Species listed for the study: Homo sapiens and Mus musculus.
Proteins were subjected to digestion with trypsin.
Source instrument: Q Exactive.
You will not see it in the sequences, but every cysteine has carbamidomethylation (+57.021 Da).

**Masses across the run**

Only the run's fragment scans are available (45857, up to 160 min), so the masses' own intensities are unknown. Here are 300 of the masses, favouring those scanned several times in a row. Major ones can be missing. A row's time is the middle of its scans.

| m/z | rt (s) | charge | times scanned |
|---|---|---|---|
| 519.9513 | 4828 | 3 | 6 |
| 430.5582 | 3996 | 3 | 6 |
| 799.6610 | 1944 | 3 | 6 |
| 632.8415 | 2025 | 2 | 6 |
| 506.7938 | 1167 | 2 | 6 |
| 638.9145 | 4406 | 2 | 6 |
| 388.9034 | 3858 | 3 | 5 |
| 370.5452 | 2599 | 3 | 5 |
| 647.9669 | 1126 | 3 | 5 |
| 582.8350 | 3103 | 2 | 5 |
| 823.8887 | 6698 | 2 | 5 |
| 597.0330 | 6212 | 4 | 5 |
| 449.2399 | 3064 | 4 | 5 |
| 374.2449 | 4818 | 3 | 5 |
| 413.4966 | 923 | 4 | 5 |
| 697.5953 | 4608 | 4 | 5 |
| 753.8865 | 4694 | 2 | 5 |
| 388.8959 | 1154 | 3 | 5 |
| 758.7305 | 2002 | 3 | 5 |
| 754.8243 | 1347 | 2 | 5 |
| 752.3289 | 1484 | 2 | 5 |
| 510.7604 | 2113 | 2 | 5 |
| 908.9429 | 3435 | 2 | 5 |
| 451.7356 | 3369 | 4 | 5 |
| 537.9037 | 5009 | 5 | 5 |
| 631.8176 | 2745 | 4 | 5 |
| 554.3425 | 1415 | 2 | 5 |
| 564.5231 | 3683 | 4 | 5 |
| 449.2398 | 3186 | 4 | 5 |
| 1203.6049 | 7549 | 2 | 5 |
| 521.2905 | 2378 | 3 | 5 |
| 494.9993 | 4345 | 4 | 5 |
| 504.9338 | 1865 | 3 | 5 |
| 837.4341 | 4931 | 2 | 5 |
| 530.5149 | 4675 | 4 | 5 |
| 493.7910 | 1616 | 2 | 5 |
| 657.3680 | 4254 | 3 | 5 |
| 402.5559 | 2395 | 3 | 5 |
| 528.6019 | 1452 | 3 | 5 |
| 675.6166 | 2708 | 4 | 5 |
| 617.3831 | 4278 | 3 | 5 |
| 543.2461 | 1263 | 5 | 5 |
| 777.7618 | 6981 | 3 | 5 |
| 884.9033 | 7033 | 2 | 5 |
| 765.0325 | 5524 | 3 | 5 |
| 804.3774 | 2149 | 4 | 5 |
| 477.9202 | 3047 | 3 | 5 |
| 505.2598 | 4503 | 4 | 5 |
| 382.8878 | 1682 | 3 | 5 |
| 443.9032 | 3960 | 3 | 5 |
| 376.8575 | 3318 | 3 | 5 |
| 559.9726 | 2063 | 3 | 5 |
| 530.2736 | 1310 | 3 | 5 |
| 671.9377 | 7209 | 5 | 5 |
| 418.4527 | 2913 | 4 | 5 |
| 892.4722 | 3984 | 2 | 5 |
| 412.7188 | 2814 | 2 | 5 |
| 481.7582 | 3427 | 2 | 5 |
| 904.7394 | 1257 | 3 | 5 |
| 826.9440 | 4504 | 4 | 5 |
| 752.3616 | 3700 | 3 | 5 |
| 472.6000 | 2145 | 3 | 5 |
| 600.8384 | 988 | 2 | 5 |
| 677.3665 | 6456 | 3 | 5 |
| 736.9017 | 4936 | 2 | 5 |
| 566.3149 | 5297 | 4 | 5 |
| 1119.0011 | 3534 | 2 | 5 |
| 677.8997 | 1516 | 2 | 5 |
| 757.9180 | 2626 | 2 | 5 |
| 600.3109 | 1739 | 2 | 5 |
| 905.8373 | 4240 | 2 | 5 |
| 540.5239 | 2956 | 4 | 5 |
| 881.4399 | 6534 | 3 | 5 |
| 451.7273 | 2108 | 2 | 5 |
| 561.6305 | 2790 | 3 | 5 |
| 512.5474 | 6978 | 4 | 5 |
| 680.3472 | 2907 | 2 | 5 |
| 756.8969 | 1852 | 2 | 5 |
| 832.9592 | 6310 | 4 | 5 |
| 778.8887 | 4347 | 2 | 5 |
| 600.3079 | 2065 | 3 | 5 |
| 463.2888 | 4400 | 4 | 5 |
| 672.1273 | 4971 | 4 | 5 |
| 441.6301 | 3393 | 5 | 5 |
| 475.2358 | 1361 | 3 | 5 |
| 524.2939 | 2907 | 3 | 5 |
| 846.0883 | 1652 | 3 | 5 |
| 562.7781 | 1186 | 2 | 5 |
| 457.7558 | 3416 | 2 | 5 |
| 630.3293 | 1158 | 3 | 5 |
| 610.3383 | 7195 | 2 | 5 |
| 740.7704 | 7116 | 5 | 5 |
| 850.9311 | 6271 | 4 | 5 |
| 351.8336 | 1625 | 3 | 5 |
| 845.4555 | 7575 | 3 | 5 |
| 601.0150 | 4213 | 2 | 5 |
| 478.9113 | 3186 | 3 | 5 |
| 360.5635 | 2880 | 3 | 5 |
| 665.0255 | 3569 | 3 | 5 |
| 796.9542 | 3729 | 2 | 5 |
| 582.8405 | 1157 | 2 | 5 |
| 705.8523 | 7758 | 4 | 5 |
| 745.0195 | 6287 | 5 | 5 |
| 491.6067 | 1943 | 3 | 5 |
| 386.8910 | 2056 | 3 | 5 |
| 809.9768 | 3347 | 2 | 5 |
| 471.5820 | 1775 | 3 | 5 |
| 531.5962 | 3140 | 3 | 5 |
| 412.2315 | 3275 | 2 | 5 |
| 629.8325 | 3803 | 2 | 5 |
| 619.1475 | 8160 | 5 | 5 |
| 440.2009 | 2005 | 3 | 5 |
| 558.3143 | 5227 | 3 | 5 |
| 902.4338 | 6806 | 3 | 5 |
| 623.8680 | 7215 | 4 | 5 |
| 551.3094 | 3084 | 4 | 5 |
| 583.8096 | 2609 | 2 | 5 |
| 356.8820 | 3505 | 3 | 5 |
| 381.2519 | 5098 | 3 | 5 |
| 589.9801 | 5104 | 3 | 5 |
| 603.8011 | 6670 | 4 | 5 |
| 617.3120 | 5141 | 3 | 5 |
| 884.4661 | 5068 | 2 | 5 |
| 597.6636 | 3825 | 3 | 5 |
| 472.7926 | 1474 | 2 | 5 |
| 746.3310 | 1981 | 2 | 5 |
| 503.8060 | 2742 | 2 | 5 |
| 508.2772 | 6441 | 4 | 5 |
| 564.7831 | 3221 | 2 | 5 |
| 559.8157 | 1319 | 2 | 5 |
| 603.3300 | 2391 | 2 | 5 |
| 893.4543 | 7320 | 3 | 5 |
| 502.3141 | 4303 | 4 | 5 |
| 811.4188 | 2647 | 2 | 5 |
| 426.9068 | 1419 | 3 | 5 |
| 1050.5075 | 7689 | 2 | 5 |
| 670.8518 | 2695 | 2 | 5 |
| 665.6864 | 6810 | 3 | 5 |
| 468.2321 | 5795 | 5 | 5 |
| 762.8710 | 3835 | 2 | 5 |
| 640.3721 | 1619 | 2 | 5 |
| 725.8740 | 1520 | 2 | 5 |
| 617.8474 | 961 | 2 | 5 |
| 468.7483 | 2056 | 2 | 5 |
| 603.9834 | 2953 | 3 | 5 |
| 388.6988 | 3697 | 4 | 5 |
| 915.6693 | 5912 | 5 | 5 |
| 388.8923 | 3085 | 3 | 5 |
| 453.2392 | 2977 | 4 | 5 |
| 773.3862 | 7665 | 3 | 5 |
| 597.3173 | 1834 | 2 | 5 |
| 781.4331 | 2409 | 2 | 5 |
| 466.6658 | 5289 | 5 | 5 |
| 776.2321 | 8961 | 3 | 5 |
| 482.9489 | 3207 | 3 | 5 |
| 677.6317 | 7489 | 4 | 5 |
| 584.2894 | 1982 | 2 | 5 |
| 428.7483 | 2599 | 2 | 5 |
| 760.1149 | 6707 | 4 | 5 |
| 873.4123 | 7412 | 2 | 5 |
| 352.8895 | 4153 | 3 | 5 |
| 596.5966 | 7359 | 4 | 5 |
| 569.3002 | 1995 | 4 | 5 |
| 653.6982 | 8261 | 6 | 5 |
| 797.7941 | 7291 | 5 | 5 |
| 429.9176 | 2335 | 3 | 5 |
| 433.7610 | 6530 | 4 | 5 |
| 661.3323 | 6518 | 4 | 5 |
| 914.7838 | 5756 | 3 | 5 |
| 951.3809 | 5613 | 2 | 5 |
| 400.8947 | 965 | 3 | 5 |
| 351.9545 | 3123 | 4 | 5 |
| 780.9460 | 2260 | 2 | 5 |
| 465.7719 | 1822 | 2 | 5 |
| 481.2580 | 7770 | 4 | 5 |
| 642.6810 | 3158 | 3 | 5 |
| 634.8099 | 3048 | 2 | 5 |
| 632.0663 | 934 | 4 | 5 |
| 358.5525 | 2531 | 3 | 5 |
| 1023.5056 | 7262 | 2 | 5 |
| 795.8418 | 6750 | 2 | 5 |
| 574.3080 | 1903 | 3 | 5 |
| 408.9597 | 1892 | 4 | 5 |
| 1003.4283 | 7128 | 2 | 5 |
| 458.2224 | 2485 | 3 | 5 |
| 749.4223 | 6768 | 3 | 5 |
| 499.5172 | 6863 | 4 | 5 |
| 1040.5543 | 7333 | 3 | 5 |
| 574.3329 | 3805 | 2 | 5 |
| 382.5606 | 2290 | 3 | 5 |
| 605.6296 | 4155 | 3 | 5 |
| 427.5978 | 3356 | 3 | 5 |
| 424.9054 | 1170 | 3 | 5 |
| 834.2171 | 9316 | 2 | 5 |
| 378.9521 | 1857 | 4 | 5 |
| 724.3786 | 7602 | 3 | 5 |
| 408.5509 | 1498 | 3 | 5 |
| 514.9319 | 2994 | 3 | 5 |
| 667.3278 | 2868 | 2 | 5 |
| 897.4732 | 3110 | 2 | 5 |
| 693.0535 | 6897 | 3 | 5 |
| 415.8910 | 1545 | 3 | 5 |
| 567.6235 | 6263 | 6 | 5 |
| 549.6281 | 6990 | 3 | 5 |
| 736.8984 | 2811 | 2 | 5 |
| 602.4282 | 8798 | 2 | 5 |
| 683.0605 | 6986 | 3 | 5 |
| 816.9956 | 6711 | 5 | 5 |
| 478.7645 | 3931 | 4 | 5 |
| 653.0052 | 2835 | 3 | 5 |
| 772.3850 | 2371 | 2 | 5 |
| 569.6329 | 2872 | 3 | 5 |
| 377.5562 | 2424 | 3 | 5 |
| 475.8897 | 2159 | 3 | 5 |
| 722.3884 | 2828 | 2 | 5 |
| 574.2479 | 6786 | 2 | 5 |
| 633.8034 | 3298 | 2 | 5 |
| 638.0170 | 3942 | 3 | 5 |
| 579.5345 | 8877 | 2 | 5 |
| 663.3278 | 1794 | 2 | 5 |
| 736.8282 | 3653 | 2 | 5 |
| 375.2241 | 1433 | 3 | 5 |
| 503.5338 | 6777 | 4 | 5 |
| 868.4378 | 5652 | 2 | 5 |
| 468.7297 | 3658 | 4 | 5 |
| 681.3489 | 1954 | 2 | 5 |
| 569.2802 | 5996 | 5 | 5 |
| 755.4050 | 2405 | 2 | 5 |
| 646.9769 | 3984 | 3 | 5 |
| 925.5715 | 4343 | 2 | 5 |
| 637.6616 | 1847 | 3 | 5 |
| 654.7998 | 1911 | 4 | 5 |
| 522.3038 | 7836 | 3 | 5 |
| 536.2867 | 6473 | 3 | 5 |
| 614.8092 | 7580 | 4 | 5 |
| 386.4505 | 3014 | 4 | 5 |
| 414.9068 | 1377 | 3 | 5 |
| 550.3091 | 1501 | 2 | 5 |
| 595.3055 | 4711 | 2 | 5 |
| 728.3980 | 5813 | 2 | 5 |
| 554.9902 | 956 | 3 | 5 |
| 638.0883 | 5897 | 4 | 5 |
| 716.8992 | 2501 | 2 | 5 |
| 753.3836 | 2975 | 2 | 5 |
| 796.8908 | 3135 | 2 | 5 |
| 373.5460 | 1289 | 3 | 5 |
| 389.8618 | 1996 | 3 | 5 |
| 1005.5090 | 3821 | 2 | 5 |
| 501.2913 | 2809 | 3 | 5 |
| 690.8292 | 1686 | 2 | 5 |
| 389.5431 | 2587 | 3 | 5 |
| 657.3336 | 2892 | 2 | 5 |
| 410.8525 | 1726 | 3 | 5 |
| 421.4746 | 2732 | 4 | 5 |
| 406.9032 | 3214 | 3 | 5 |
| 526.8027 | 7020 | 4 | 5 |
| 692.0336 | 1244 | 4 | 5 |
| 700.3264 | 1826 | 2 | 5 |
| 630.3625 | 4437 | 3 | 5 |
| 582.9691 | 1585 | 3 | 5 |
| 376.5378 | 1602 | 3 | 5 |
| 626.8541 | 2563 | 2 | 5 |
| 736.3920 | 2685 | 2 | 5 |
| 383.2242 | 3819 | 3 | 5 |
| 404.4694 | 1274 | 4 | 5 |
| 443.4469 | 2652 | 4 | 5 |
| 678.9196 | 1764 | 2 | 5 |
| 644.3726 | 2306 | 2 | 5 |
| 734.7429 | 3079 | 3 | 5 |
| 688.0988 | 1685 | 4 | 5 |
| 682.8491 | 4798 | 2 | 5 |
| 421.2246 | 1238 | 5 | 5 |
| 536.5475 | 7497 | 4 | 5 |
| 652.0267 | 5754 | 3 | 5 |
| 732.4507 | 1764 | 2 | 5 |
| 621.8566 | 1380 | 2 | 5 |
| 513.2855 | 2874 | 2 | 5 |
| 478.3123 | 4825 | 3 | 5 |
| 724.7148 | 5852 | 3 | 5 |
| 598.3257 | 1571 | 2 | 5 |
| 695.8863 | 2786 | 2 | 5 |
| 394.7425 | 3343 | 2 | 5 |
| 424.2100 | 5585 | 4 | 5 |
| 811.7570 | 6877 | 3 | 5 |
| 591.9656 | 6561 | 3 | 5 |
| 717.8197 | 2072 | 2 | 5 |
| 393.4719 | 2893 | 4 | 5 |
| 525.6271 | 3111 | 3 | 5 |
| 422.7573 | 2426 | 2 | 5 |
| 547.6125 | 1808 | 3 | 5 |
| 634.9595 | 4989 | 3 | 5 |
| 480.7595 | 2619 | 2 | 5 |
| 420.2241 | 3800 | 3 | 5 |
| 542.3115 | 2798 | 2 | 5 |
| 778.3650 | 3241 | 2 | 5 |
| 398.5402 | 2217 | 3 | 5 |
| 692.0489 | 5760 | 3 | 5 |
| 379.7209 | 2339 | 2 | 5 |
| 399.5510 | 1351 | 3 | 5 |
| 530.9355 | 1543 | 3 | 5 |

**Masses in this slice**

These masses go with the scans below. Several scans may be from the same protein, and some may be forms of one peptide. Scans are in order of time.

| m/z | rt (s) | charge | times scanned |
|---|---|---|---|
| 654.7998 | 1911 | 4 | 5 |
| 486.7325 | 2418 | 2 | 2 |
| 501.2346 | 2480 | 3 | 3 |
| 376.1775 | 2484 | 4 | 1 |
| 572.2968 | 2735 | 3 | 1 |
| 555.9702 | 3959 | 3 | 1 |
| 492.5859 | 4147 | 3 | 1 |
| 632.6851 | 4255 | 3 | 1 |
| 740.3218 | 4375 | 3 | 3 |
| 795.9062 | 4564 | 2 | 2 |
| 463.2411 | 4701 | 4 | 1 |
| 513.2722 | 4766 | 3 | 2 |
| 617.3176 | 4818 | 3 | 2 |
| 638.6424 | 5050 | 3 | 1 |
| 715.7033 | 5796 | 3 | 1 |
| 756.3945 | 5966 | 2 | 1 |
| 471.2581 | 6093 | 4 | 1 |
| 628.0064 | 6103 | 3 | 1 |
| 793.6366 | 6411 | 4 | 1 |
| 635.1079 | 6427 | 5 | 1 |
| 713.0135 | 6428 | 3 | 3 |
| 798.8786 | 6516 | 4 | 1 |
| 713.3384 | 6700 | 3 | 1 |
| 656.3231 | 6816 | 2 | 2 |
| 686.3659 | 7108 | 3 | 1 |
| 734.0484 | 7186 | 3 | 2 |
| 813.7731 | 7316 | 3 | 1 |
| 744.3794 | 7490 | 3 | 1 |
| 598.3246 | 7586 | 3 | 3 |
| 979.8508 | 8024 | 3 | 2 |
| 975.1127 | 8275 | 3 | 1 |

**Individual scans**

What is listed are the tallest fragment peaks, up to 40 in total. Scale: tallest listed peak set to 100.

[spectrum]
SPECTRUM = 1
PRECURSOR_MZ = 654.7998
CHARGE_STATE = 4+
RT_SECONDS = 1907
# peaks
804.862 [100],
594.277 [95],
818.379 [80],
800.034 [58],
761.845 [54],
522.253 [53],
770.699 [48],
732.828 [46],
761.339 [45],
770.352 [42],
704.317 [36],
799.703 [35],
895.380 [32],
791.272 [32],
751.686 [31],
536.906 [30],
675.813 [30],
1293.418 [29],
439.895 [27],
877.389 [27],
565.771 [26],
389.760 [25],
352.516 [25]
Explained peaks:
mz,ion
522.253,y12(2+)
536.906,y19(3+)
565.771,y13(2+)
594.277,y14(2+)
675.813,y15(2+)
704.317,y16(2+)
732.828,y17(2+)
761.339,y18(2+)
761.845,y18(2+) iso1
770.352,y28(3+)
804.862,y19(2+)
818.379,y30(3+)
877.389,b11-18
895.380,b11
Proposed peptide: YGSGGGSKGGSISGGGYGSGGGKHSSGGGSR, probable
Protein: Keratin, type II cytoskeletal 2 epidermal (KRT2, P35908) (or a close relative), a common contaminant

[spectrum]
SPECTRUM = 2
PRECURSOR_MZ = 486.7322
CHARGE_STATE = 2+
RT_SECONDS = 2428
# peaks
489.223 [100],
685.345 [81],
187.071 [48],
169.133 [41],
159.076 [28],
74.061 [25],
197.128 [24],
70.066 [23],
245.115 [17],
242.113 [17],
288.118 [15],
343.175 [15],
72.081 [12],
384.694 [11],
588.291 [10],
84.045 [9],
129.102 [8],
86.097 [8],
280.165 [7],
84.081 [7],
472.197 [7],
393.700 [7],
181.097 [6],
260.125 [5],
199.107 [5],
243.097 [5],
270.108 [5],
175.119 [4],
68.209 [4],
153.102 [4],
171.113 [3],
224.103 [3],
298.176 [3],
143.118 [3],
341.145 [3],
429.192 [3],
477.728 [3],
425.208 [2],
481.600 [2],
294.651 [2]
Explained peaks:
mz,ion
70.066,imm(P)
72.081,imm(V)
74.061,imm(T)
159.076,a2
169.133,int PV-28
171.113,int TP-28
175.119,y1
181.097,int TP-18
187.071,b2
197.128,int PV
199.107,int TP
245.115,y4(2+)
260.125,a3
270.108,b3-18
280.165,int TPV-18
288.118,b3
294.651,y5(2+)
298.176,int TPV
343.175,y6(2+)
384.694,y7-18(2+)
393.700,y7(2+)
472.197,y4-17
477.728,p-18(2+)
489.223,y4
588.291,y5
685.345,y6
Proposed peptide: DATPVPCGR, confident
Protein: DNA-directed RNA polymerase, mitochondrial (POLRMT, O00411)

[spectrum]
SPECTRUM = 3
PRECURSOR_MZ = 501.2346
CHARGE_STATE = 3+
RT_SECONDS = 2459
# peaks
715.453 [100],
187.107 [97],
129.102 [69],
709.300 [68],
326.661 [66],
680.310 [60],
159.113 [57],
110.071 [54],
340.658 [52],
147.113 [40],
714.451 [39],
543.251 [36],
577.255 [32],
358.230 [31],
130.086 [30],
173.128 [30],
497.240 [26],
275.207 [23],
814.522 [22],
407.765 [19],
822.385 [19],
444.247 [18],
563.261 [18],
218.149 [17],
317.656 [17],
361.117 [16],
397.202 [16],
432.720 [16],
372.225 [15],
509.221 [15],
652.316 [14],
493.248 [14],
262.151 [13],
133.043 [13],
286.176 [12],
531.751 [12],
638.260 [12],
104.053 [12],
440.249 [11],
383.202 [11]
Explained peaks:
mz,ion
104.053,imm(M)
110.071,imm(H)
129.102,y1-18
130.086,y1-17
133.043,imm(C(cam))
147.113,y1
218.149,y2
340.658,b5(2+)
361.117,int AEC
397.202,b6(2+)
432.720,b7(2+)
497.240,b8(2+)
509.221,y4
543.251,b4
577.255,b9(2+)
638.260,y5
652.316,a5
680.310,b5
709.300,y6
822.385,y7
Proposed peptide: EREQHIAECMAK, confident
Protein: Large ribosomal subunit protein mL64 (GADD45GIP1, Q8TAE8)

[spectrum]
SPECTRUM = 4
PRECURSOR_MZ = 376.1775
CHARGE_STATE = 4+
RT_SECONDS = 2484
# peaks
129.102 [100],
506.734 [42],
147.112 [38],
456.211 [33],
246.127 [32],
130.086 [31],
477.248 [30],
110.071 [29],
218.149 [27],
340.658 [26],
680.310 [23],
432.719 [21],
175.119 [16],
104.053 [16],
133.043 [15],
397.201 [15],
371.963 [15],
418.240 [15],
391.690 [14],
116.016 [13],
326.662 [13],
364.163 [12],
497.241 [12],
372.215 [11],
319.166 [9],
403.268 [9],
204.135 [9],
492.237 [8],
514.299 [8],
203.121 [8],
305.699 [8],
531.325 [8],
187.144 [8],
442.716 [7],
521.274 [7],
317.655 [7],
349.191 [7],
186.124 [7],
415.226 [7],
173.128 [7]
Same neutral mass as scan 3, at another charge and at about the same time. Recurring here: scan 3's b5, b5(2+), b6(2+), b7(2+), b8(2+), y1 and y2.
Explained peaks:
mz,ion
104.053,imm(M)
110.071,imm(H)
129.102,y1-18
130.086,y1-17
133.043,imm(C(cam))
147.112,y1
218.149,y2
340.658,b5(2+)
349.191,y3
397.201,b6(2+)
432.719,b7(2+)
497.241,b8(2+)
680.310,b5
Proposed peptide: EREQHIAECMAK, confident
Protein: Large ribosomal subunit protein mL64 (GADD45GIP1, Q8TAE8)

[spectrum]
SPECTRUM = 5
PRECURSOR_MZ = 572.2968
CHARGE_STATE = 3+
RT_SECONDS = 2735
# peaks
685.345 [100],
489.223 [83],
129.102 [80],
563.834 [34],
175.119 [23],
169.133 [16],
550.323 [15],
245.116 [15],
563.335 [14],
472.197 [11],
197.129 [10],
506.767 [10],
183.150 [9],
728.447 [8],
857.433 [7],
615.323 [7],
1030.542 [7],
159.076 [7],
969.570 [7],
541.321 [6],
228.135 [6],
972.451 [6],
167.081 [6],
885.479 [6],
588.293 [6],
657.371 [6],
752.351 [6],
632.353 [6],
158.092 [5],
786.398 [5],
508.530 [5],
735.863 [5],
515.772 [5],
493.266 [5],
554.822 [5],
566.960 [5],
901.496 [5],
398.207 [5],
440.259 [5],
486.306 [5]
Against scan 2, the neutral mass is about 742.42 Da heavier. Recurring here: scan 2's y1, y4, y4(2+), y5 and y6. Shifted by that mass: that scan's b3 to 1030.542 (b10 here).
Explained peaks:
mz,ion
158.092,y1-17
169.133,int PV-28
175.119,y1
197.129,int PV
228.135,int VQ
245.116,y4(2+)
472.197,y4-17
489.223,y4
506.767,b10-18(2+)
515.772,b10(2+)
588.293,y5
615.323,b6
685.345,y6
786.398,y7
857.433,y8
972.451,y9
1030.542,b10
Proposed peptide: KVQMGAKDATPVPCGR, confident
Protein: DNA-directed RNA polymerase, mitochondrial (POLRMT, O00411)

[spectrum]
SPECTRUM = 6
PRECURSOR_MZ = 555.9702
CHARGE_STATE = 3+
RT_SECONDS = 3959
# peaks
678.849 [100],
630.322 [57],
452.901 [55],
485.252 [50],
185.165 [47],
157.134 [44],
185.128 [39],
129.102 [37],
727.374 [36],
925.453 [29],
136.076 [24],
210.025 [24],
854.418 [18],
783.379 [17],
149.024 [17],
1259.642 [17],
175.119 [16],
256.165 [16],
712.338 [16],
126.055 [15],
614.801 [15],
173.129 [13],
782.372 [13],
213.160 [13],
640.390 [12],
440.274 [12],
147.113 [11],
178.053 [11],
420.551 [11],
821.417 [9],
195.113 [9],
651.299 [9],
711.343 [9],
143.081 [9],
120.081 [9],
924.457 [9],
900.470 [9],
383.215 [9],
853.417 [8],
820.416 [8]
Explained peaks:
mz,ion
129.102,y1-18
136.076,imm(Y)
147.113,y1
185.165,a2
213.160,b2
440.274,y3
452.901,y11(3+)
485.252,y12(3+)
630.322,y10(2+)
640.390,y5
651.299,int PPPEET
678.849,y11(2+)
727.374,y12(2+)
1259.642,y10
Proposed peptide: LVPPPEETYSLHRK, probable
Protein: Atypical kinase COQ8A, mitochondrial (COQ8A, Q8NI60)

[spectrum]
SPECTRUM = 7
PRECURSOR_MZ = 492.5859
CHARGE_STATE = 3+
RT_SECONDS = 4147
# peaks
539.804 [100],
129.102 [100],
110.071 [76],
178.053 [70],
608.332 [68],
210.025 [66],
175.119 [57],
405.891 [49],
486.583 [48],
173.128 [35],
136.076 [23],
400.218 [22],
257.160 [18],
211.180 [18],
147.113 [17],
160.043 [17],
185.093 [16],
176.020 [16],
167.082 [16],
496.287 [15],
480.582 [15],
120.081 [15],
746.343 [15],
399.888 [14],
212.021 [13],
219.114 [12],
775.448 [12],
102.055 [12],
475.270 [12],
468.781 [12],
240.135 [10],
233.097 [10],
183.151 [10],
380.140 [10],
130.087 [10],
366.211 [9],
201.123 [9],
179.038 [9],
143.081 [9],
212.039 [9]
Explained peaks:
mz,ion
102.055,a1
110.071,imm(H)
136.076,imm(Y)
175.119,y1
233.097,a2
380.140,b3-18
405.891,y10(3+)
486.583,p-18(3+)
496.287,y8(2+)
539.804,y9(2+)
608.332,y10(2+)
Proposed peptide: EMHSLRAEALYR, probable
Protein: DNA-directed RNA polymerase, mitochondrial (POLRMT, O00411)

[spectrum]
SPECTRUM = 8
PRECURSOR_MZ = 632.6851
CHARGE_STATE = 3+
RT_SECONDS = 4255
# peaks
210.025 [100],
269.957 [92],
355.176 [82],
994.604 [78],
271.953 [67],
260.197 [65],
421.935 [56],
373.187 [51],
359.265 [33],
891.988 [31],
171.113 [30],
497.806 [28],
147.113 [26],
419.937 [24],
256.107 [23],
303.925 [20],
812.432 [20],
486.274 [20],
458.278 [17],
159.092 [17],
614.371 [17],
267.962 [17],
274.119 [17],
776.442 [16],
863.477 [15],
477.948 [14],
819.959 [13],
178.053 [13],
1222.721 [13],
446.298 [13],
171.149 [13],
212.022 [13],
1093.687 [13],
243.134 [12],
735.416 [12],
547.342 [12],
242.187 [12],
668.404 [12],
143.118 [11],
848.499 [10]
Explained peaks:
mz,ion
143.118,a2
147.113,y1
171.113,b2
242.187,y2-18
260.197,y2
359.265,y3
497.806,y9(2+)
547.342,y10(2+)
668.404,y12(2+)
776.442,y14(2+)
819.959,y15(2+)
863.477,y16(2+)
891.988,y17(2+)
994.604,y9
1093.687,y10
1222.721,y11
Proposed peptide: LGSSSEIEVPAKTTHVLK, confident
Protein: MICOS complex subunit MIC27 (APOOL, Q6UXV4)

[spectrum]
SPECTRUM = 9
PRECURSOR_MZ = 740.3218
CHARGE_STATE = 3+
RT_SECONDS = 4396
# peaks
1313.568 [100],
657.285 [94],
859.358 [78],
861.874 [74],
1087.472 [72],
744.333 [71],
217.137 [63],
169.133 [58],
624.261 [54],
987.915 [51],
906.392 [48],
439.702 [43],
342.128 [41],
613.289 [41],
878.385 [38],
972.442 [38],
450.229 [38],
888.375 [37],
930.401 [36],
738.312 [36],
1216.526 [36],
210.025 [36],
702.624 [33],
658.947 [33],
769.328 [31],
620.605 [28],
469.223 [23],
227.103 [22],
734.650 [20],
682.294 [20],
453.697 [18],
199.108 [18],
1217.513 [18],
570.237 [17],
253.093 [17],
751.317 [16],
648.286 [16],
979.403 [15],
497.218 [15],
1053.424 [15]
Explained peaks:
mz,ion
199.108,int PE-28
217.137,a2
227.103,int PE
253.093,int DH
342.128,int PED
450.229,y4
453.697,b8(2+)
469.223,a4
497.218,b4
570.237,int PEDID
613.289,y5
620.605,y16(3+)
624.261,b11(2+)
648.286,y11-18(2+)
657.285,y11(2+)
658.947,y17(3+)
682.294,b6
702.624,y18(3+)
734.650,p-17(3+)
738.312,b13(2+)
744.333,y6
751.317,b7-18
769.328,b7
859.358,y7
861.874,y15(2+)
888.375,b8-18
906.392,b8
930.401,y16(2+)
972.442,y8
979.403,b17(2+)
987.915,y17(2+)
1053.424,y18(2+)
1087.472,y9
1216.526,y10
1313.568,y11
Proposed peptide: LMDHGQSHPEDIDMYSTRS, confident
Protein: MICOS complex subunit MIC27 (APOOL, Q6UXV4)

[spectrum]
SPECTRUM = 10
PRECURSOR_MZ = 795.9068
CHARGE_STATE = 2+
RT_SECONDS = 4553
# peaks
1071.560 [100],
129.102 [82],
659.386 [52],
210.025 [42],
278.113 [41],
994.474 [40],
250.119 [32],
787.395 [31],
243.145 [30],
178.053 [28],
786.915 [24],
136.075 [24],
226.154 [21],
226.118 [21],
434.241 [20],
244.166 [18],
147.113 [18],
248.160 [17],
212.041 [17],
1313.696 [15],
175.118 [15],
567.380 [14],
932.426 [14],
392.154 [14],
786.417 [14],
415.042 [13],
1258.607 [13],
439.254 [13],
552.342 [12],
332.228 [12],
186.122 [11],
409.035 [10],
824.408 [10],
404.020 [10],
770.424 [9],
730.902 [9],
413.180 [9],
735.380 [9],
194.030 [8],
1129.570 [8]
Explained peaks:
mz,ion
129.102,y1-18
136.075,imm(Y)
147.113,y1
226.154,int KP
243.145,int NK
248.160,y2
250.119,a2
278.113,b2
392.154,b3
413.180,int PWE
434.241,y3
659.386,y5
770.424,y6-18
787.395,p-17(2+)
824.408,int PWEPKW
932.426,b7
1071.560,y8
1313.696,y10
Proposed peptide: NYNKPWEPKWTK, confident
Protein: ATP synthase F(0) complex subunit 8 (MT-ATP8, P03928)

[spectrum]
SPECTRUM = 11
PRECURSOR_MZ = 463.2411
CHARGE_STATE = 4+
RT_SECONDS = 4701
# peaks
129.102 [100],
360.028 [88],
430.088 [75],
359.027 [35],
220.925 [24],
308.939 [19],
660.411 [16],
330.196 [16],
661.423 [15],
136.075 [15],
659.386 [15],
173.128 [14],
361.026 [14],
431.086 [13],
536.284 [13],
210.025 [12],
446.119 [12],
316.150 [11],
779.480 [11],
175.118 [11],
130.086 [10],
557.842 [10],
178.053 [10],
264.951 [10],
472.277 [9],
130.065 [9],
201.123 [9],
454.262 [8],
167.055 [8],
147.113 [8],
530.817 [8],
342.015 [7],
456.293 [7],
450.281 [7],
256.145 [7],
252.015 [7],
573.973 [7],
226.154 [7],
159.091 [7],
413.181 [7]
Explained peaks:
mz,ion
129.102,y1-18
130.086,y1-17
136.075,imm(Y)
147.113,y1
159.091,imm(W)
330.196,y5(2+)
536.284,y8(2+)
659.386,y5
Proposed peptide: MKNYNKPWEPKWTK, possible
Protein: ATP synthase F(0) complex subunit 8 (MT-ATP8, P03928), if the peptide is right

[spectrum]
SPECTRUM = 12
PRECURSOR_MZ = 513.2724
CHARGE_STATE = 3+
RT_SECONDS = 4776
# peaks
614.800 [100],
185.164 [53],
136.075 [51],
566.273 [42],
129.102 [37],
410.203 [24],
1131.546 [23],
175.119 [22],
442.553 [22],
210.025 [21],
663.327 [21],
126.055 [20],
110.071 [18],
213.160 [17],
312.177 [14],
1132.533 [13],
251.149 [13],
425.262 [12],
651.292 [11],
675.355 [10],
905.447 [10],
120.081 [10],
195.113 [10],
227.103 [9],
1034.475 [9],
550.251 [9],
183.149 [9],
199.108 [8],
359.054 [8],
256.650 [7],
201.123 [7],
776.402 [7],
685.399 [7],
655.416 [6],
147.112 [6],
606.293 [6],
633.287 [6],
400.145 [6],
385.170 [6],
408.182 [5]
Compared with scan 6, this peptide measures about 128.09 Da lighter. Shared peaks include scan 6's b2. Moved by the same mass, divided by the ion's charge: that scan's y3 to 312.177 (y2 here), y10 to 1131.546 (y9 here), y10(2+) to 566.273 (y9(2+) here), y11(2+) to 614.800 (y10(2+) here), y11(3+) to 410.203 (y10(3+) here).
Explained peaks:
mz,ion
110.071,imm(H)
136.075,imm(Y)
175.119,y1
185.164,a2
195.113,int PP
199.108,int PE-28
201.123,int SL
213.160,b2
227.103,int PE
251.149,int LH
256.650,y4(2+)
312.177,y2
410.203,y10(3+)
425.262,y3
442.553,y11(3+)
550.251,int PPPEE
566.273,y9(2+)
606.293,y10-17(2+)
614.800,y10(2+)
663.327,y11(2+)
675.355,y5
776.402,y6
905.447,y7
1131.546,y9
Proposed peptide: LVPPPEETYSLHR, confident
Protein: Atypical kinase COQ8A, mitochondrial (COQ8A, Q8NI60)

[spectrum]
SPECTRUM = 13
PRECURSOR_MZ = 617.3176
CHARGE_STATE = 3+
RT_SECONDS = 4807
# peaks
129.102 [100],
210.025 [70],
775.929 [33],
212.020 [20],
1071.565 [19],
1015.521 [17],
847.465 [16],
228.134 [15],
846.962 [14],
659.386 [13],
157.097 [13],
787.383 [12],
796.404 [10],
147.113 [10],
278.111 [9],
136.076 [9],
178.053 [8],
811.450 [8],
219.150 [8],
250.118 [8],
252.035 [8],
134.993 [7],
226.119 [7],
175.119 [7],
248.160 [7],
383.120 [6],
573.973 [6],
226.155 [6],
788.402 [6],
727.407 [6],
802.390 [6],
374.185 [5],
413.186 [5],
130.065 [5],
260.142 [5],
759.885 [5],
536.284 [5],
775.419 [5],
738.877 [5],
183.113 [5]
Relative to scan 10, this peptide measures about 259.13 Da heavier. Recurring here: scan 10's y1, y2, y5 and y8.
Explained peaks:
mz,ion
129.102,y1-18
136.076,imm(Y)
147.113,y1
248.160,y2
260.142,b2
374.185,b3
536.284,y8(2+)
659.386,y5
738.877,y11(2+)
1071.565,y8
Proposed peptide: MKNYNKPWEPKWTK, probable
Protein: ATP synthase F(0) complex subunit 8 (MT-ATP8, P03928)

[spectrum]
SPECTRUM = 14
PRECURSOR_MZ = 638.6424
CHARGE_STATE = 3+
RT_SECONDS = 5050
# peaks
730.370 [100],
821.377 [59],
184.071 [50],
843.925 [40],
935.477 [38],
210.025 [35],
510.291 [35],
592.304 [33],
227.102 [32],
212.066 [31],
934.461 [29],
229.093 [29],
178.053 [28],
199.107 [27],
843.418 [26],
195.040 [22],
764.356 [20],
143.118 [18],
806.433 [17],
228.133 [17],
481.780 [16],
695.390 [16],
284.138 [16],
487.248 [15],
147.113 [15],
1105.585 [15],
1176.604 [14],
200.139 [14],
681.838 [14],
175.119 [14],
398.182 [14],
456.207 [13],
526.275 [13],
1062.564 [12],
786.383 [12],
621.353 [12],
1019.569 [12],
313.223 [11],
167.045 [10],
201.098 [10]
Explained peaks:
mz,ion
147.113,y1
201.098,a2
212.066,b2-17
229.093,b2
398.182,int PWN
526.275,int PWNK
681.838,y11(2+)
730.370,y12(2+)
764.356,y6
786.383,y13-17(2+)
821.377,y7
843.418,y14(2+)
843.925,y14(2+) iso1
934.461,y8
1062.564,y9
1176.604,y10
Proposed peptide: NNPEPWNKLGPNDQYK, confident
Protein: Cytochrome c oxidase subunit NDUFA4 (NDUFA4, O00483)

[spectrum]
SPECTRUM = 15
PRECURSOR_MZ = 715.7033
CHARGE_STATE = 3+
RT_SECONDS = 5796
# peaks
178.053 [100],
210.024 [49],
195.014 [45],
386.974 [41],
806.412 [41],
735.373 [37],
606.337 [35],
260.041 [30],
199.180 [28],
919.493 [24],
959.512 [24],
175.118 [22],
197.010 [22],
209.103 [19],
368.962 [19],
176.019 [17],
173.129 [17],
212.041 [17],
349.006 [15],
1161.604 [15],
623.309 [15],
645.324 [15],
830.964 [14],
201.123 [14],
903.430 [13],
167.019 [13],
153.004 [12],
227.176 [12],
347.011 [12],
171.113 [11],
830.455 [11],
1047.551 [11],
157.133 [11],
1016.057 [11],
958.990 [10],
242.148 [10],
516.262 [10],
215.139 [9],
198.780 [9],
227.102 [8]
Explained peaks:
mz,ion
175.118,y1
242.148,b2
606.337,y5
735.373,y6
806.412,y7
919.493,y8
1047.551,y10
1161.604,y12
Proposed peptide: IQKAQGMPEGGGALAEGFQVR as its M+1 isotope, probable
Protein: Mitofusin-2 (MFN2, O95140)

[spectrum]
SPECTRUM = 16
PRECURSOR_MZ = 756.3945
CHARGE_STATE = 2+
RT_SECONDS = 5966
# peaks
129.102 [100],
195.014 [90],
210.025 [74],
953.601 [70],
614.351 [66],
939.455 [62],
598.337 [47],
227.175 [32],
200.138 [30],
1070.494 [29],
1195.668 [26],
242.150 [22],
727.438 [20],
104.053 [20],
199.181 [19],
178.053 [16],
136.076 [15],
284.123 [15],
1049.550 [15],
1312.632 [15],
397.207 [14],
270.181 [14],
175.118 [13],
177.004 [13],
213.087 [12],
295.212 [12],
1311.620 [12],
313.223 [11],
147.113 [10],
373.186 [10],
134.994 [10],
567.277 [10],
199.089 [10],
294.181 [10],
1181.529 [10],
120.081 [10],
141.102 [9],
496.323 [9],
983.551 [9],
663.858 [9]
Explained peaks:
mz,ion
104.053,imm(M)
120.081,imm(F)
129.102,y1-18
147.113,y1
200.138,b2
294.181,y2
295.212,b3-18
313.223,b3
373.186,int PFQ
567.277,y5
939.455,y8
1070.494,y9
1181.529,y10-17
Proposed peptide: AKLQMPFQSGEFK as its M+1 isotope, confident
Protein: DNA-directed RNA polymerase, mitochondrial (POLRMT, O00411)

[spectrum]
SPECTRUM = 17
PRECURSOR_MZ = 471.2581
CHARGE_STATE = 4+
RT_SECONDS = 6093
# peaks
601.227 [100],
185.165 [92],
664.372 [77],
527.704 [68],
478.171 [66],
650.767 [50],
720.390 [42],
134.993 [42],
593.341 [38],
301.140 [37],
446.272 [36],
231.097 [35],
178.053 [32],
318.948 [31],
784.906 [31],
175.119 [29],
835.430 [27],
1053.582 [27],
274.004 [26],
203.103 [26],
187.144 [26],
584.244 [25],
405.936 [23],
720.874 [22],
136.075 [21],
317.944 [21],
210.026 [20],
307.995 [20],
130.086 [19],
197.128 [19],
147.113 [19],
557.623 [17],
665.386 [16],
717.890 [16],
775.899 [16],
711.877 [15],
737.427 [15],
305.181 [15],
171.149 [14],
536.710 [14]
Explained peaks:
mz,ion
175.119,y1
185.165,a2
446.272,y4
593.341,y5
664.372,y6
711.877,y12-17(2+)
720.390,y12(2+)
775.899,y13-18(2+)
784.906,y13(2+)
835.430,y14(2+)
1053.582,y9
Proposed peptide: VITEEEKNFKAFASLR, confident
Protein: Large ribosomal subunit protein eL13 (RPL13, P26373)

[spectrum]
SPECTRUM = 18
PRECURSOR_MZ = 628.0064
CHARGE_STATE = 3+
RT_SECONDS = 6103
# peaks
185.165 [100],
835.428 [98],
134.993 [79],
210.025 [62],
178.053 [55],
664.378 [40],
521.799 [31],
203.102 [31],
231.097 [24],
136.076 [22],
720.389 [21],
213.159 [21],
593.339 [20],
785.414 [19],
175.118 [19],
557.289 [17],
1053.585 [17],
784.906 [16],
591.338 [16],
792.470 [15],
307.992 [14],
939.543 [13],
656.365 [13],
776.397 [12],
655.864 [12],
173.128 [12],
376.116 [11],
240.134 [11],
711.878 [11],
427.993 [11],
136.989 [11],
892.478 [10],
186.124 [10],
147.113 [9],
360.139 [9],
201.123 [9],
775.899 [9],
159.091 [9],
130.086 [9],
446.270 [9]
The same neutral mass as scan 17, in a different charge state and at about the same time. Recurring here: scan 17's y1, y4, y5, y6, y9, y12(2+), y13(2+) and y14(2+).
Explained peaks:
mz,ion
173.128,int SL-28
175.118,y1
185.165,a2
201.123,int SL
203.102,int TE-28
213.159,b2
231.097,int TE
360.139,int TEE
446.270,y4
557.289,y14(3+)
591.338,y10(2+)
593.339,y5
655.864,y11(2+)
656.365,y11(2+) iso1
664.378,y6
711.878,y12-17(2+)
720.389,y12(2+)
775.899,y13-18(2+)
776.397,y13-17(2+)
784.906,y13(2+)
785.414,y13(2+) iso1
792.470,y7
835.428,y14(2+)
939.543,y8
1053.585,y9
Proposed peptide: VITEEEKNFKAFASLR, confident
Protein: Large ribosomal subunit protein eL13 (RPL13, P26373)

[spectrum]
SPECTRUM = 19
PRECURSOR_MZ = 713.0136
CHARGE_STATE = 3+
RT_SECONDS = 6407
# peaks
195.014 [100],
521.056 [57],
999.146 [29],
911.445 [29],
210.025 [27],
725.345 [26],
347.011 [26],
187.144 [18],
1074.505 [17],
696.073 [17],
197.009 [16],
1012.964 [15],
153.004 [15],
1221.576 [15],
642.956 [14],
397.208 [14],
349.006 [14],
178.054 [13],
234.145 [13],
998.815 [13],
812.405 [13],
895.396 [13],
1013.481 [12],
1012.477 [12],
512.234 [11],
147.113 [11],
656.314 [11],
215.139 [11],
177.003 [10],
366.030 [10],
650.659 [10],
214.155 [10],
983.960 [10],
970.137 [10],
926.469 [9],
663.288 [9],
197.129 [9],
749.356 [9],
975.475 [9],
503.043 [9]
Explained peaks:
mz,ion
147.113,y1
234.145,y2
397.208,y3
512.234,y4
656.314,y16(3+)
725.345,y6
911.445,y8
983.960,y16(2+)
1012.477,y17(2+)
1074.505,y9
1221.576,y10
Proposed peptide: LGPNDQYKFYSVNVDYSK, confident
Protein: Cytochrome c oxidase subunit NDUFA4 (NDUFA4, O00483)

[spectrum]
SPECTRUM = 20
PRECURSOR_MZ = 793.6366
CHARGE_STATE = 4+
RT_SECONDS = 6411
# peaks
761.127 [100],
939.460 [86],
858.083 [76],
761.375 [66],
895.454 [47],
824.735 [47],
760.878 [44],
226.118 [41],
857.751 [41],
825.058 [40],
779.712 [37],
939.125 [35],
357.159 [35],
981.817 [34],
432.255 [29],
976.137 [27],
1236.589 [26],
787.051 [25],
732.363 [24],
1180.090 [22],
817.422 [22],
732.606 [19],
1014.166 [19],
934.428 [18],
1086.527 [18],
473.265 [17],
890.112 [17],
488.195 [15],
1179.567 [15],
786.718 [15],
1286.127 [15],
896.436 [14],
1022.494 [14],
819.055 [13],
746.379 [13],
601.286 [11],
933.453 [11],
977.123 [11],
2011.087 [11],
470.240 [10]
Explained peaks:
mz,ion
357.159,b3
432.255,y3
470.240,int PQMI
473.265,y8(2+)
488.195,b4
601.286,b5
746.379,y6
760.878,y24(4+)
761.127,y24(4+) iso1
761.375,y24(4+) iso2
786.718,y18(3+)
787.051,y18(3+) iso1
817.422,y7
824.735,y19(3+)
857.751,y20(3+)
858.083,y20(3+) iso1
895.454,y21(3+)
939.125,y22(3+)
939.460,y22(3+) iso1
981.817,y23(3+)
1014.166,y24(3+)
1022.494,y16(2+)
1086.527,y17(2+)
1179.567,y18(2+)
1236.589,y19(2+)
1286.127,y20(2+)
Proposed peptide: MPQMIVNWQQQQRENWEKAQADKER, confident
Protein: Large ribosomal subunit protein mL64 (GADD45GIP1, Q8TAE8)

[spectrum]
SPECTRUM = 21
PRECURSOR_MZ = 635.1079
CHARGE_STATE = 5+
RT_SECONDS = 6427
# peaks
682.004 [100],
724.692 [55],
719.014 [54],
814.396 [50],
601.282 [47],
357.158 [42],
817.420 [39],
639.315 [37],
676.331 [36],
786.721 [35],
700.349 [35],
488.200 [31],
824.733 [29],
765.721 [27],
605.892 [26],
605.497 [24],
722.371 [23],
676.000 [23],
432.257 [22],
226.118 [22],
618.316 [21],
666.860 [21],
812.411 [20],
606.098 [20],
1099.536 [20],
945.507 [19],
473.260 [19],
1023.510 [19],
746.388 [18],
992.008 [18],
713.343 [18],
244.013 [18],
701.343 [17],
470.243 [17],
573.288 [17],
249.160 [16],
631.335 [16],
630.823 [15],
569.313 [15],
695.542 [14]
The same neutral mass as scan 20, in a different charge state and at about the same time. Shared peaks include that scan's b4, b5, y3, y6, y7, y8(2+), y18(3+) and y19(3+).
Explained peaks:
mz,ion
226.118,int PQ
357.158,b3
432.257,y3
470.243,int PQMI
473.260,y8(2+)
488.200,b4
569.313,int PQMIV
573.288,a5
601.282,b5
618.316,y5
630.823,y10(2+)
639.315,y15(3+)
682.004,y16(3+)
700.349,b6
724.692,y17(3+)
746.388,y6
786.721,y18(3+)
814.396,b7
817.420,y7
824.733,y19(3+)
945.507,y8
Proposed peptide: MPQMIVNWQQQQRENWEKAQADKER, confident
Protein: Large ribosomal subunit protein mL64 (GADD45GIP1, Q8TAE8)

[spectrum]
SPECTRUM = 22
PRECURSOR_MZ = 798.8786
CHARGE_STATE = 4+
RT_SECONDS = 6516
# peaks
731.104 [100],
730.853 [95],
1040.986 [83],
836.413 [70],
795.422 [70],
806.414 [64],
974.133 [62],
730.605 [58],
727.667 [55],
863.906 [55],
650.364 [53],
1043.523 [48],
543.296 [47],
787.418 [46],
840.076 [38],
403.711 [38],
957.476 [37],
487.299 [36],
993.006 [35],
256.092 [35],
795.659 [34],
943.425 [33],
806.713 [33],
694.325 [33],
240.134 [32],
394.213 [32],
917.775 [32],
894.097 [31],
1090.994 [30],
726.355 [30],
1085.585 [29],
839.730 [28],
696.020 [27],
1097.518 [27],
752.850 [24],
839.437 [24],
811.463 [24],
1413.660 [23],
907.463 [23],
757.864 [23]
Explained peaks:
mz,ion
240.134,int PAA
256.092,b3-18
394.213,y7(2+)
487.299,y5
543.296,y10(2+)
650.364,y6
694.325,y19(3+)
730.605,y27(4+)
730.853,y27(4+) iso1
731.104,y27(4+) iso2
752.850,y14(2+)
787.418,y7
806.713,y22(3+)
839.730,y23(3+)
894.097,y24(3+)
917.775,y25(3+)
1040.986,y19(2+)
1085.585,y10
1097.518,y20(2+)
Proposed peptide: ASDPAAYVSHLPVHQDGSCN(+0.98)GLQHYAALGR, probable
Protein: DNA-directed RNA polymerase, mitochondrial (POLRMT, O00411)

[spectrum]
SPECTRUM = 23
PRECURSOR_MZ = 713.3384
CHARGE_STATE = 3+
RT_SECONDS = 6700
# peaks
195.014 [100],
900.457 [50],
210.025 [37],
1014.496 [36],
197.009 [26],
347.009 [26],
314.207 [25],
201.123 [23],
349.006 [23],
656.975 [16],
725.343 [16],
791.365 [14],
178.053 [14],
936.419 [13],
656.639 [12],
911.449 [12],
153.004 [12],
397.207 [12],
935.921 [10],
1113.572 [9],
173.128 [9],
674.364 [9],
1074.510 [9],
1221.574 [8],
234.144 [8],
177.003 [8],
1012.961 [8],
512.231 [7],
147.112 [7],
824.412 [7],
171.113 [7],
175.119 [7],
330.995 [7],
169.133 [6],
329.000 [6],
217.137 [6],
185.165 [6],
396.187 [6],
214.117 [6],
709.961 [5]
Compared with scan 19, this peptide measures about 0.97 Da heavier. Shared peaks include that scan's y1, y2, y3, y4, y6, y8, y9 and y10. Moved by the same mass, divided by the ion's charge: that scan's y16(3+) to 656.639, y17(2+) to 1012.961.
Explained peaks:
mz,ion
147.112,y1
171.113,b2
234.144,y2
397.207,y3
512.231,y4
656.639,y16(3+)
656.975,y16(3+) iso1
725.343,y6
824.412,y7
911.449,y8
935.921,y15(2+)
936.419,y15(2+) iso1
1012.961,y17(2+)
1074.510,y9
1221.574,y10
Proposed peptide: LGPN(+0.98)DQYKFYSVNVDYSK, likely or LGPNDQ(+0.98)YKFYSVNVDYSK, unlikely
Protein: Cytochrome c oxidase subunit NDUFA4 (NDUFA4, O00483)

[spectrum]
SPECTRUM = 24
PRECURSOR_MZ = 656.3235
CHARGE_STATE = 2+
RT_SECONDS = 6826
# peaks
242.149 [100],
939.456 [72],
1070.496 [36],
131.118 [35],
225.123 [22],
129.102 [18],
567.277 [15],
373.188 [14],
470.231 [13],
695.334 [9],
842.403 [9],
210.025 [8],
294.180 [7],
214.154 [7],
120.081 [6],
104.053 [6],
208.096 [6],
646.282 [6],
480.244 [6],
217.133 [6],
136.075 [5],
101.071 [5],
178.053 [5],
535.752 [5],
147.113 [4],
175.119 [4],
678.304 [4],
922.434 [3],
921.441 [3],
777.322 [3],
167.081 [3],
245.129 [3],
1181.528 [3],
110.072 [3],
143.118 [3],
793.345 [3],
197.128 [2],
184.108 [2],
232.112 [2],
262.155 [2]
Explained peaks:
mz,ion
101.071,imm(Q)
104.053,imm(M)
120.081,imm(F)
129.102,y1-18
147.113,y1
214.154,a2
217.133,int PF-28
225.123,b2-17
242.149,b2
245.129,int PF
294.180,y2
373.188,b3
470.231,y8(2+)
480.244,y4
535.752,y9(2+)
567.277,y5
646.282,int PFQSGE
678.304,y6-17
695.334,y6
842.403,y7
921.441,y8-18
922.434,y8-17
939.456,y8
1070.496,y9
1181.528,y10-17
Proposed peptide: LQMPFQSGEFK, confident
Protein: DNA-directed RNA polymerase, mitochondrial (POLRMT, O00411)

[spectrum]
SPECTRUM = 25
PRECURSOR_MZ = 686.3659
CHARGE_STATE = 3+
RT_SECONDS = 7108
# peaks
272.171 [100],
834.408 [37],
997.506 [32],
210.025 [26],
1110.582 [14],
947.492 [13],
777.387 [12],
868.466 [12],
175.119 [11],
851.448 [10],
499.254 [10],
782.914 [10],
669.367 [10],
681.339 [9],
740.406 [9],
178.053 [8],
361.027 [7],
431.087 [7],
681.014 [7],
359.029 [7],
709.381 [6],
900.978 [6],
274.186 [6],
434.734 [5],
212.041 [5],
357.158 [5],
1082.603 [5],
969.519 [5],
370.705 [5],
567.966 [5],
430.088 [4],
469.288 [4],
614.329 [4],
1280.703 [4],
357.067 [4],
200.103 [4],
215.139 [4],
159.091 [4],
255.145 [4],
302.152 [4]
Explained peaks:
mz,ion
175.119,y1
200.103,int QA
255.145,y2-17
272.171,y2
370.705,b7(2+)
434.734,b8(2+)
469.288,b4
499.254,b9(2+)
614.329,y5
669.367,b6
740.406,b7
777.387,y6
834.408,y7
868.466,b8
947.492,y8
997.506,b9
1110.582,b10
1280.703,b12
Proposed peptide: ARLQAEAQELLGYQVDPR, confident
Protein: Large ribosomal subunit protein mL64 (GADD45GIP1, Q8TAE8)

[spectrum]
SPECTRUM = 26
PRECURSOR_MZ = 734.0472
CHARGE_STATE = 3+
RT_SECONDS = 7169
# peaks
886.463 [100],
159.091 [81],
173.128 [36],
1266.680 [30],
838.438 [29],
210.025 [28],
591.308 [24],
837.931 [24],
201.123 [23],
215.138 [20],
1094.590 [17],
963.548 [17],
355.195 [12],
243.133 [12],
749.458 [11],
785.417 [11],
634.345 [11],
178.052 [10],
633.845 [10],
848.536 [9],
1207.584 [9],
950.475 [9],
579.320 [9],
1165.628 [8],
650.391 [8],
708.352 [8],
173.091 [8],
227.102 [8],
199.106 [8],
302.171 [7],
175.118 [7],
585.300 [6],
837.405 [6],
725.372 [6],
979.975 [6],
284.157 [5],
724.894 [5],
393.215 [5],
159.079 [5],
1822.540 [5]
Explained peaks:
mz,ion
159.091,imm(W)
175.118,y1
199.106,int PE-28
215.138,a2
227.102,int PE
243.133,b2
355.195,int PEK
579.320,y4
591.308,y14(3+)
708.352,y5
724.894,y11(2+)
837.405,y6
837.931,y13(2+)
838.438,y13(2+) iso1
886.463,y14(2+)
950.475,y7
1207.584,y9
Proposed peptide: ELWPPEKLQEIEEFKER, confident
Protein: Protein PET100 homolog, mitochondrial (PET100, P0DJ07)

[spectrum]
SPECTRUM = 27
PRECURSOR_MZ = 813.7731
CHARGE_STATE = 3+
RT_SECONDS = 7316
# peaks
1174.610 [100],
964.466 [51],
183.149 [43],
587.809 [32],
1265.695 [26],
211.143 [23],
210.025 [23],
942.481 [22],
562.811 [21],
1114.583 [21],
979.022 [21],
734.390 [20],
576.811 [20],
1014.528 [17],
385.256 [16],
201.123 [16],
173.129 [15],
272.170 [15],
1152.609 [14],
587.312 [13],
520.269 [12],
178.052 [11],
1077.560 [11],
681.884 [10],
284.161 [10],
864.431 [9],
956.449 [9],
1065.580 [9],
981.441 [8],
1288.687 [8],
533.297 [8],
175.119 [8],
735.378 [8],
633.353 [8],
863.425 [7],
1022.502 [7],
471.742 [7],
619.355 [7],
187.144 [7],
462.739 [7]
Explained peaks:
mz,ion
173.129,a2
175.119,y1
183.149,int PI-28
201.123,b2
211.143,int PI
272.170,y2
385.256,y3
462.739,b9-18(2+)
471.742,b9(2+)
520.269,b10(2+)
576.811,b11(2+)
587.312,y5
587.809,y10(2+)
633.353,b12(2+)
681.884,b13(2+)
734.390,y6
863.425,y7
942.481,b9
964.466,y8
1022.502,b10-17
1077.560,y9
1152.609,b11
1174.610,y10
1265.695,b12
Proposed peptide: VTGNFKHASPILPITEFSDIPR, confident
Protein: Lamina-associated polypeptide 2, isoforms beta/gamma (TMPO, P42167)

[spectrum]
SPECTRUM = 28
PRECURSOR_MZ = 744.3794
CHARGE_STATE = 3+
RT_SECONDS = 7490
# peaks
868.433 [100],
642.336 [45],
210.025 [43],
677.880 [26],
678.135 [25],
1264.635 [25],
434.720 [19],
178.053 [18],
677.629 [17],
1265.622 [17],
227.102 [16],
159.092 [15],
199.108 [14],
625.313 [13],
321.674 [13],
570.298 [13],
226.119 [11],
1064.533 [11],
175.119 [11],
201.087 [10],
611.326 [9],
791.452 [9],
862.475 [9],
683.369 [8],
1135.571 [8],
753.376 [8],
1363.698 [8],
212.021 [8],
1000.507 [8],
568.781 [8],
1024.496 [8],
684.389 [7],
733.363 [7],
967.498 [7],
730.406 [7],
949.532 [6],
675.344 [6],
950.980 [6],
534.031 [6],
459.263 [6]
Explained peaks:
mz,ion
175.119,y1
199.108,int PE-28
201.087,int AE
227.102,int PE
321.674,y5(2+)
434.720,y7(2+)
625.313,y5-17
642.336,y5
753.376,y6-18
791.452,b6
862.475,b7
868.433,y7
949.532,b8
967.498,y8
1064.533,b9
1135.571,b10
1264.635,b11
1363.698,b12
Proposed peptide: KYLCLLASDAEVPEPCLPR, confident
Protein: DNA-directed RNA polymerase, mitochondrial (POLRMT, O00411)

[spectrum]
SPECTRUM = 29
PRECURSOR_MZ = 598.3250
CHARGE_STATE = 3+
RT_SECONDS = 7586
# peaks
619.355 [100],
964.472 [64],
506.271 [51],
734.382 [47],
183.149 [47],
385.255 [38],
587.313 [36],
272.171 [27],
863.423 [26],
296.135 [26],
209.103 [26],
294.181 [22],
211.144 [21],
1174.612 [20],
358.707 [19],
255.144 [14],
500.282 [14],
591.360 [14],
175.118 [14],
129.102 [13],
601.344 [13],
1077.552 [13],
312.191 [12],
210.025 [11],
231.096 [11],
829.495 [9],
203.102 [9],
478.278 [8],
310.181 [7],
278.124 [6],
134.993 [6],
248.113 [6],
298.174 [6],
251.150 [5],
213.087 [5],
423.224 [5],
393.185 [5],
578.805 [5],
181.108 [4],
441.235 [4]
Against scan 27, this peptide measures about 646.34 Da lighter. The peaks in common include that scan's y2, y3, y5, y6, y7, y8, y9 and y10. Moved by the same mass, divided by the ion's charge: that scan's b9 to 296.135 (b3 here), b11 to 506.271 (b5 here), b12 to 619.355 (b6 here), b12(2+) to 310.181 (b6(2+) here), b13(2+) to 358.707 (b7(2+) here).
Explained peaks:
mz,ion
175.118,y1
181.108,a2
183.149,int PI-28
203.102,int TE-28
209.103,b2
211.144,int PI
213.087,int TE-18
231.096,int TE
255.144,y2-17
272.171,y2
278.124,b3-18
294.181,int PIT-18
296.135,b3
298.174,int SPI
310.181,b6(2+)
312.191,int PIT
358.707,b7(2+)
385.255,y3
393.185,b4
441.235,int PITE
478.278,a5
500.282,y4
506.271,b5
578.805,y10-18(2+)
587.313,y5
591.360,a6
601.344,b6-18
619.355,b6
734.382,y6
829.495,b8
863.423,y7
964.472,y8
1077.552,y9
1174.612,y10
Proposed peptide: HASPILPITEFSDIPR, confident
Protein: Lamina-associated polypeptide 2, isoforms beta/gamma (TMPO, P42167)

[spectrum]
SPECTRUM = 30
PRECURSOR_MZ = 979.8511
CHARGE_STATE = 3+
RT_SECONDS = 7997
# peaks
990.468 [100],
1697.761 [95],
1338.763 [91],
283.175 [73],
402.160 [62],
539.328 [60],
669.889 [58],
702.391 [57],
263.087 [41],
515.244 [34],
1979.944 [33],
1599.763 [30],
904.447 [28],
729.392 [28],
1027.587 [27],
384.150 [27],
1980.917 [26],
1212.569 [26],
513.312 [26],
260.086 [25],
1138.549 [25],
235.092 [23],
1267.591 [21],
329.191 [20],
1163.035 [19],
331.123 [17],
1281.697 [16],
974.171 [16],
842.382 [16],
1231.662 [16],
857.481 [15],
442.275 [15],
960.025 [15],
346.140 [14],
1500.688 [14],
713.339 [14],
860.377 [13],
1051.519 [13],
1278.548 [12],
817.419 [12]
Explained peaks:
mz,ion
235.092,a2
263.087,b2
329.191,y3
331.123,int SQD
442.275,y4
513.312,y5
669.889,y13(2+)
729.392,y7
857.481,y8
960.025,y18(2+)
974.171,p-17(3+)
1027.587,y10
1338.763,y13
1500.688,b13
1599.763,b14
Proposed peptide: MMITSQDVLHSWAVPTLGLKTDAIPGR, probable
Protein: Cytochrome c oxidase subunit 2 (MT-CO2, P00403)

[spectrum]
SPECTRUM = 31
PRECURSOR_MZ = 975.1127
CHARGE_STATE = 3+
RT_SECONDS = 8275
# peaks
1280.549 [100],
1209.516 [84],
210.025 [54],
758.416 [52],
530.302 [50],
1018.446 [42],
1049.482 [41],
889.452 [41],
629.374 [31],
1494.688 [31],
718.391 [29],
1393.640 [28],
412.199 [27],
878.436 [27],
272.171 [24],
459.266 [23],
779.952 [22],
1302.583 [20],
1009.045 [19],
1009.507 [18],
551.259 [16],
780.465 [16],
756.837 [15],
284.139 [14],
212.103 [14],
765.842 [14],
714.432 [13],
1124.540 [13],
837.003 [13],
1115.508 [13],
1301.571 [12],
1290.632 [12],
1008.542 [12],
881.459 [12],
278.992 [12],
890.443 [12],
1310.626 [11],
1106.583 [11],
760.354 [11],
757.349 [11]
Explained peaks:
mz,ion
284.139,int PW
412.199,int PWQ
459.266,y4
530.302,y5
629.374,y6
756.837,b12-18(2+)
758.416,y7
760.354,b6
765.842,b12(2+)
889.452,y8
1018.446,b8
1049.482,y9
1115.508,b9
1209.516,y10
1280.549,y11
1301.571,b10
1393.640,y12
1494.688,y13
Proposed peptide: KWWMGAEEPWQTLACCMEVANAVR, confident
Protein: DNA-directed RNA polymerase, mitochondrial (POLRMT, O00411)

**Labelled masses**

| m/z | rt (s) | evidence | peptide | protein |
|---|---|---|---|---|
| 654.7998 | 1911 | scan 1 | YGSGGGSKGGSISGGGYGSGGGKHSSGGGSR | KRT2 (or a close relative), a contaminant |
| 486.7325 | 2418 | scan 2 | DATPVPCGR | POLRMT |
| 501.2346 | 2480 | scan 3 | EREQHIAECMAK | GADD45GIP1 |
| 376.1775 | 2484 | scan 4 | EREQHIAECMAK | GADD45GIP1 |
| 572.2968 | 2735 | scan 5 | KVQMGAKDATPVPCGR | POLRMT |
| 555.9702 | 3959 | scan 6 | LVPPPEETYSLHRK | COQ8A |
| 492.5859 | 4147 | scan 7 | EMHSLRAEALYR | POLRMT |
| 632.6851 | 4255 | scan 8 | LGSSSEIEVPAKTTHVLK | APOOL |
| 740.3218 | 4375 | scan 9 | LMDHGQSHPEDIDMYSTRS | APOOL |
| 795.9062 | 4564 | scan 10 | NYNKPWEPKWTK | MT-ATP8 |
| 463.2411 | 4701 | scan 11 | MKNYNKPWEPKWTK (uncertain) | MT-ATP8, if the peptide is right |
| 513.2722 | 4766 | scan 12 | LVPPPEETYSLHR | COQ8A |
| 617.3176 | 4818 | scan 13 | MKNYNKPWEPKWTK | MT-ATP8 |
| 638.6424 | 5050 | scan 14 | NNPEPWNKLGPNDQYK | NDUFA4 |
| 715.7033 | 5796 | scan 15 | IQKAQGMPEGGGALAEGFQVR as its M+1 isotope | MFN2 |
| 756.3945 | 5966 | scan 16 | AKLQMPFQSGEFK as its M+1 isotope | POLRMT |
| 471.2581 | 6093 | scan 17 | VITEEEKNFKAFASLR | RPL13 |
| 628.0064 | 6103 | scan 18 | VITEEEKNFKAFASLR | RPL13 |
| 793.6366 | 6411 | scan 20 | MPQMIVNWQQQQRENWEKAQADKER | GADD45GIP1 |
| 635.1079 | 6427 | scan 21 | MPQMIVNWQQQQRENWEKAQADKER | GADD45GIP1 |
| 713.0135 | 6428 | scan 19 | LGPNDQYKFYSVNVDYSK | NDUFA4 |
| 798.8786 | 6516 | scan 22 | ASDPAAYVSHLPVHQDGSCN(+0.98)GLQHYAALGR | POLRMT |
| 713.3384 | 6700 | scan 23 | LGPN(+0.98)DQYKFYSVNVDYSK (site uncertain) | NDUFA4 |
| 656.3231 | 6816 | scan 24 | LQMPFQSGEFK | POLRMT |
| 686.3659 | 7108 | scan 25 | ARLQAEAQELLGYQVDPR | GADD45GIP1 |
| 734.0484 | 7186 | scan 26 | ELWPPEKLQEIEEFKER | PET100 |
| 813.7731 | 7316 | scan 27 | VTGNFKHASPILPITEFSDIPR | TMPO |
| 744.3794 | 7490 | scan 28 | KYLCLLASDAEVPEPCLPR | POLRMT |
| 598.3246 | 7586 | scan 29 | HASPILPITEFSDIPR | TMPO |
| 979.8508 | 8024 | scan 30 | MMITSQDVLHSWAVPTLGLKTDAIPGR | MT-CO2 |
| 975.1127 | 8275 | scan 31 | KWWMGAEEPWQTLACCMEVANAVR | POLRMT |

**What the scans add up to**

- Scans 2, 5, 7, 16, 22, 24, 28 and 31: 8 peptides of DNA-directed RNA polymerase, mitochondrial (POLRMT, O00411). These scans cover residues 106-121, 142-154, 532-550, 771-782 and 883-936 of its 1230 residues.
- Scans 3, 4, 20, 21 and 25: 3 peptides of Large ribosomal subunit protein mL64 (GADD45GIP1, Q8TAE8). These scans cover residues 116-152 and 154-171 of its 222 residues.
- Scans 6 and 12: 2 peptides of Atypical kinase COQ8A, mitochondrial (COQ8A, Q8NI60). These scans cover residues 599-612 of its 647 residues.
- Scans 8 and 9: 2 peptides of MICOS complex subunit MIC27 (APOOL, Q6UXV4). These scans cover residues 201-218 and 250-268 of its 268 residues.
- Scans 10 and 13: 2 peptides of ATP synthase F(0) complex subunit 8 (MT-ATP8, P03928). These scans cover residues 44-57 of its 68 residues. Scan 11 may belong here too.
- Scans 14, 19 and 23: 2 peptides of Cytochrome c oxidase subunit NDUFA4 (NDUFA4, O00483). These scans cover residues 48-73 of its 81 residues.
- Scans 27 and 29: 2 peptides of Lamina-associated polypeptide 2, isoforms beta/gamma (TMPO, P42167). These scans cover residues 298-319 of its 454 residues.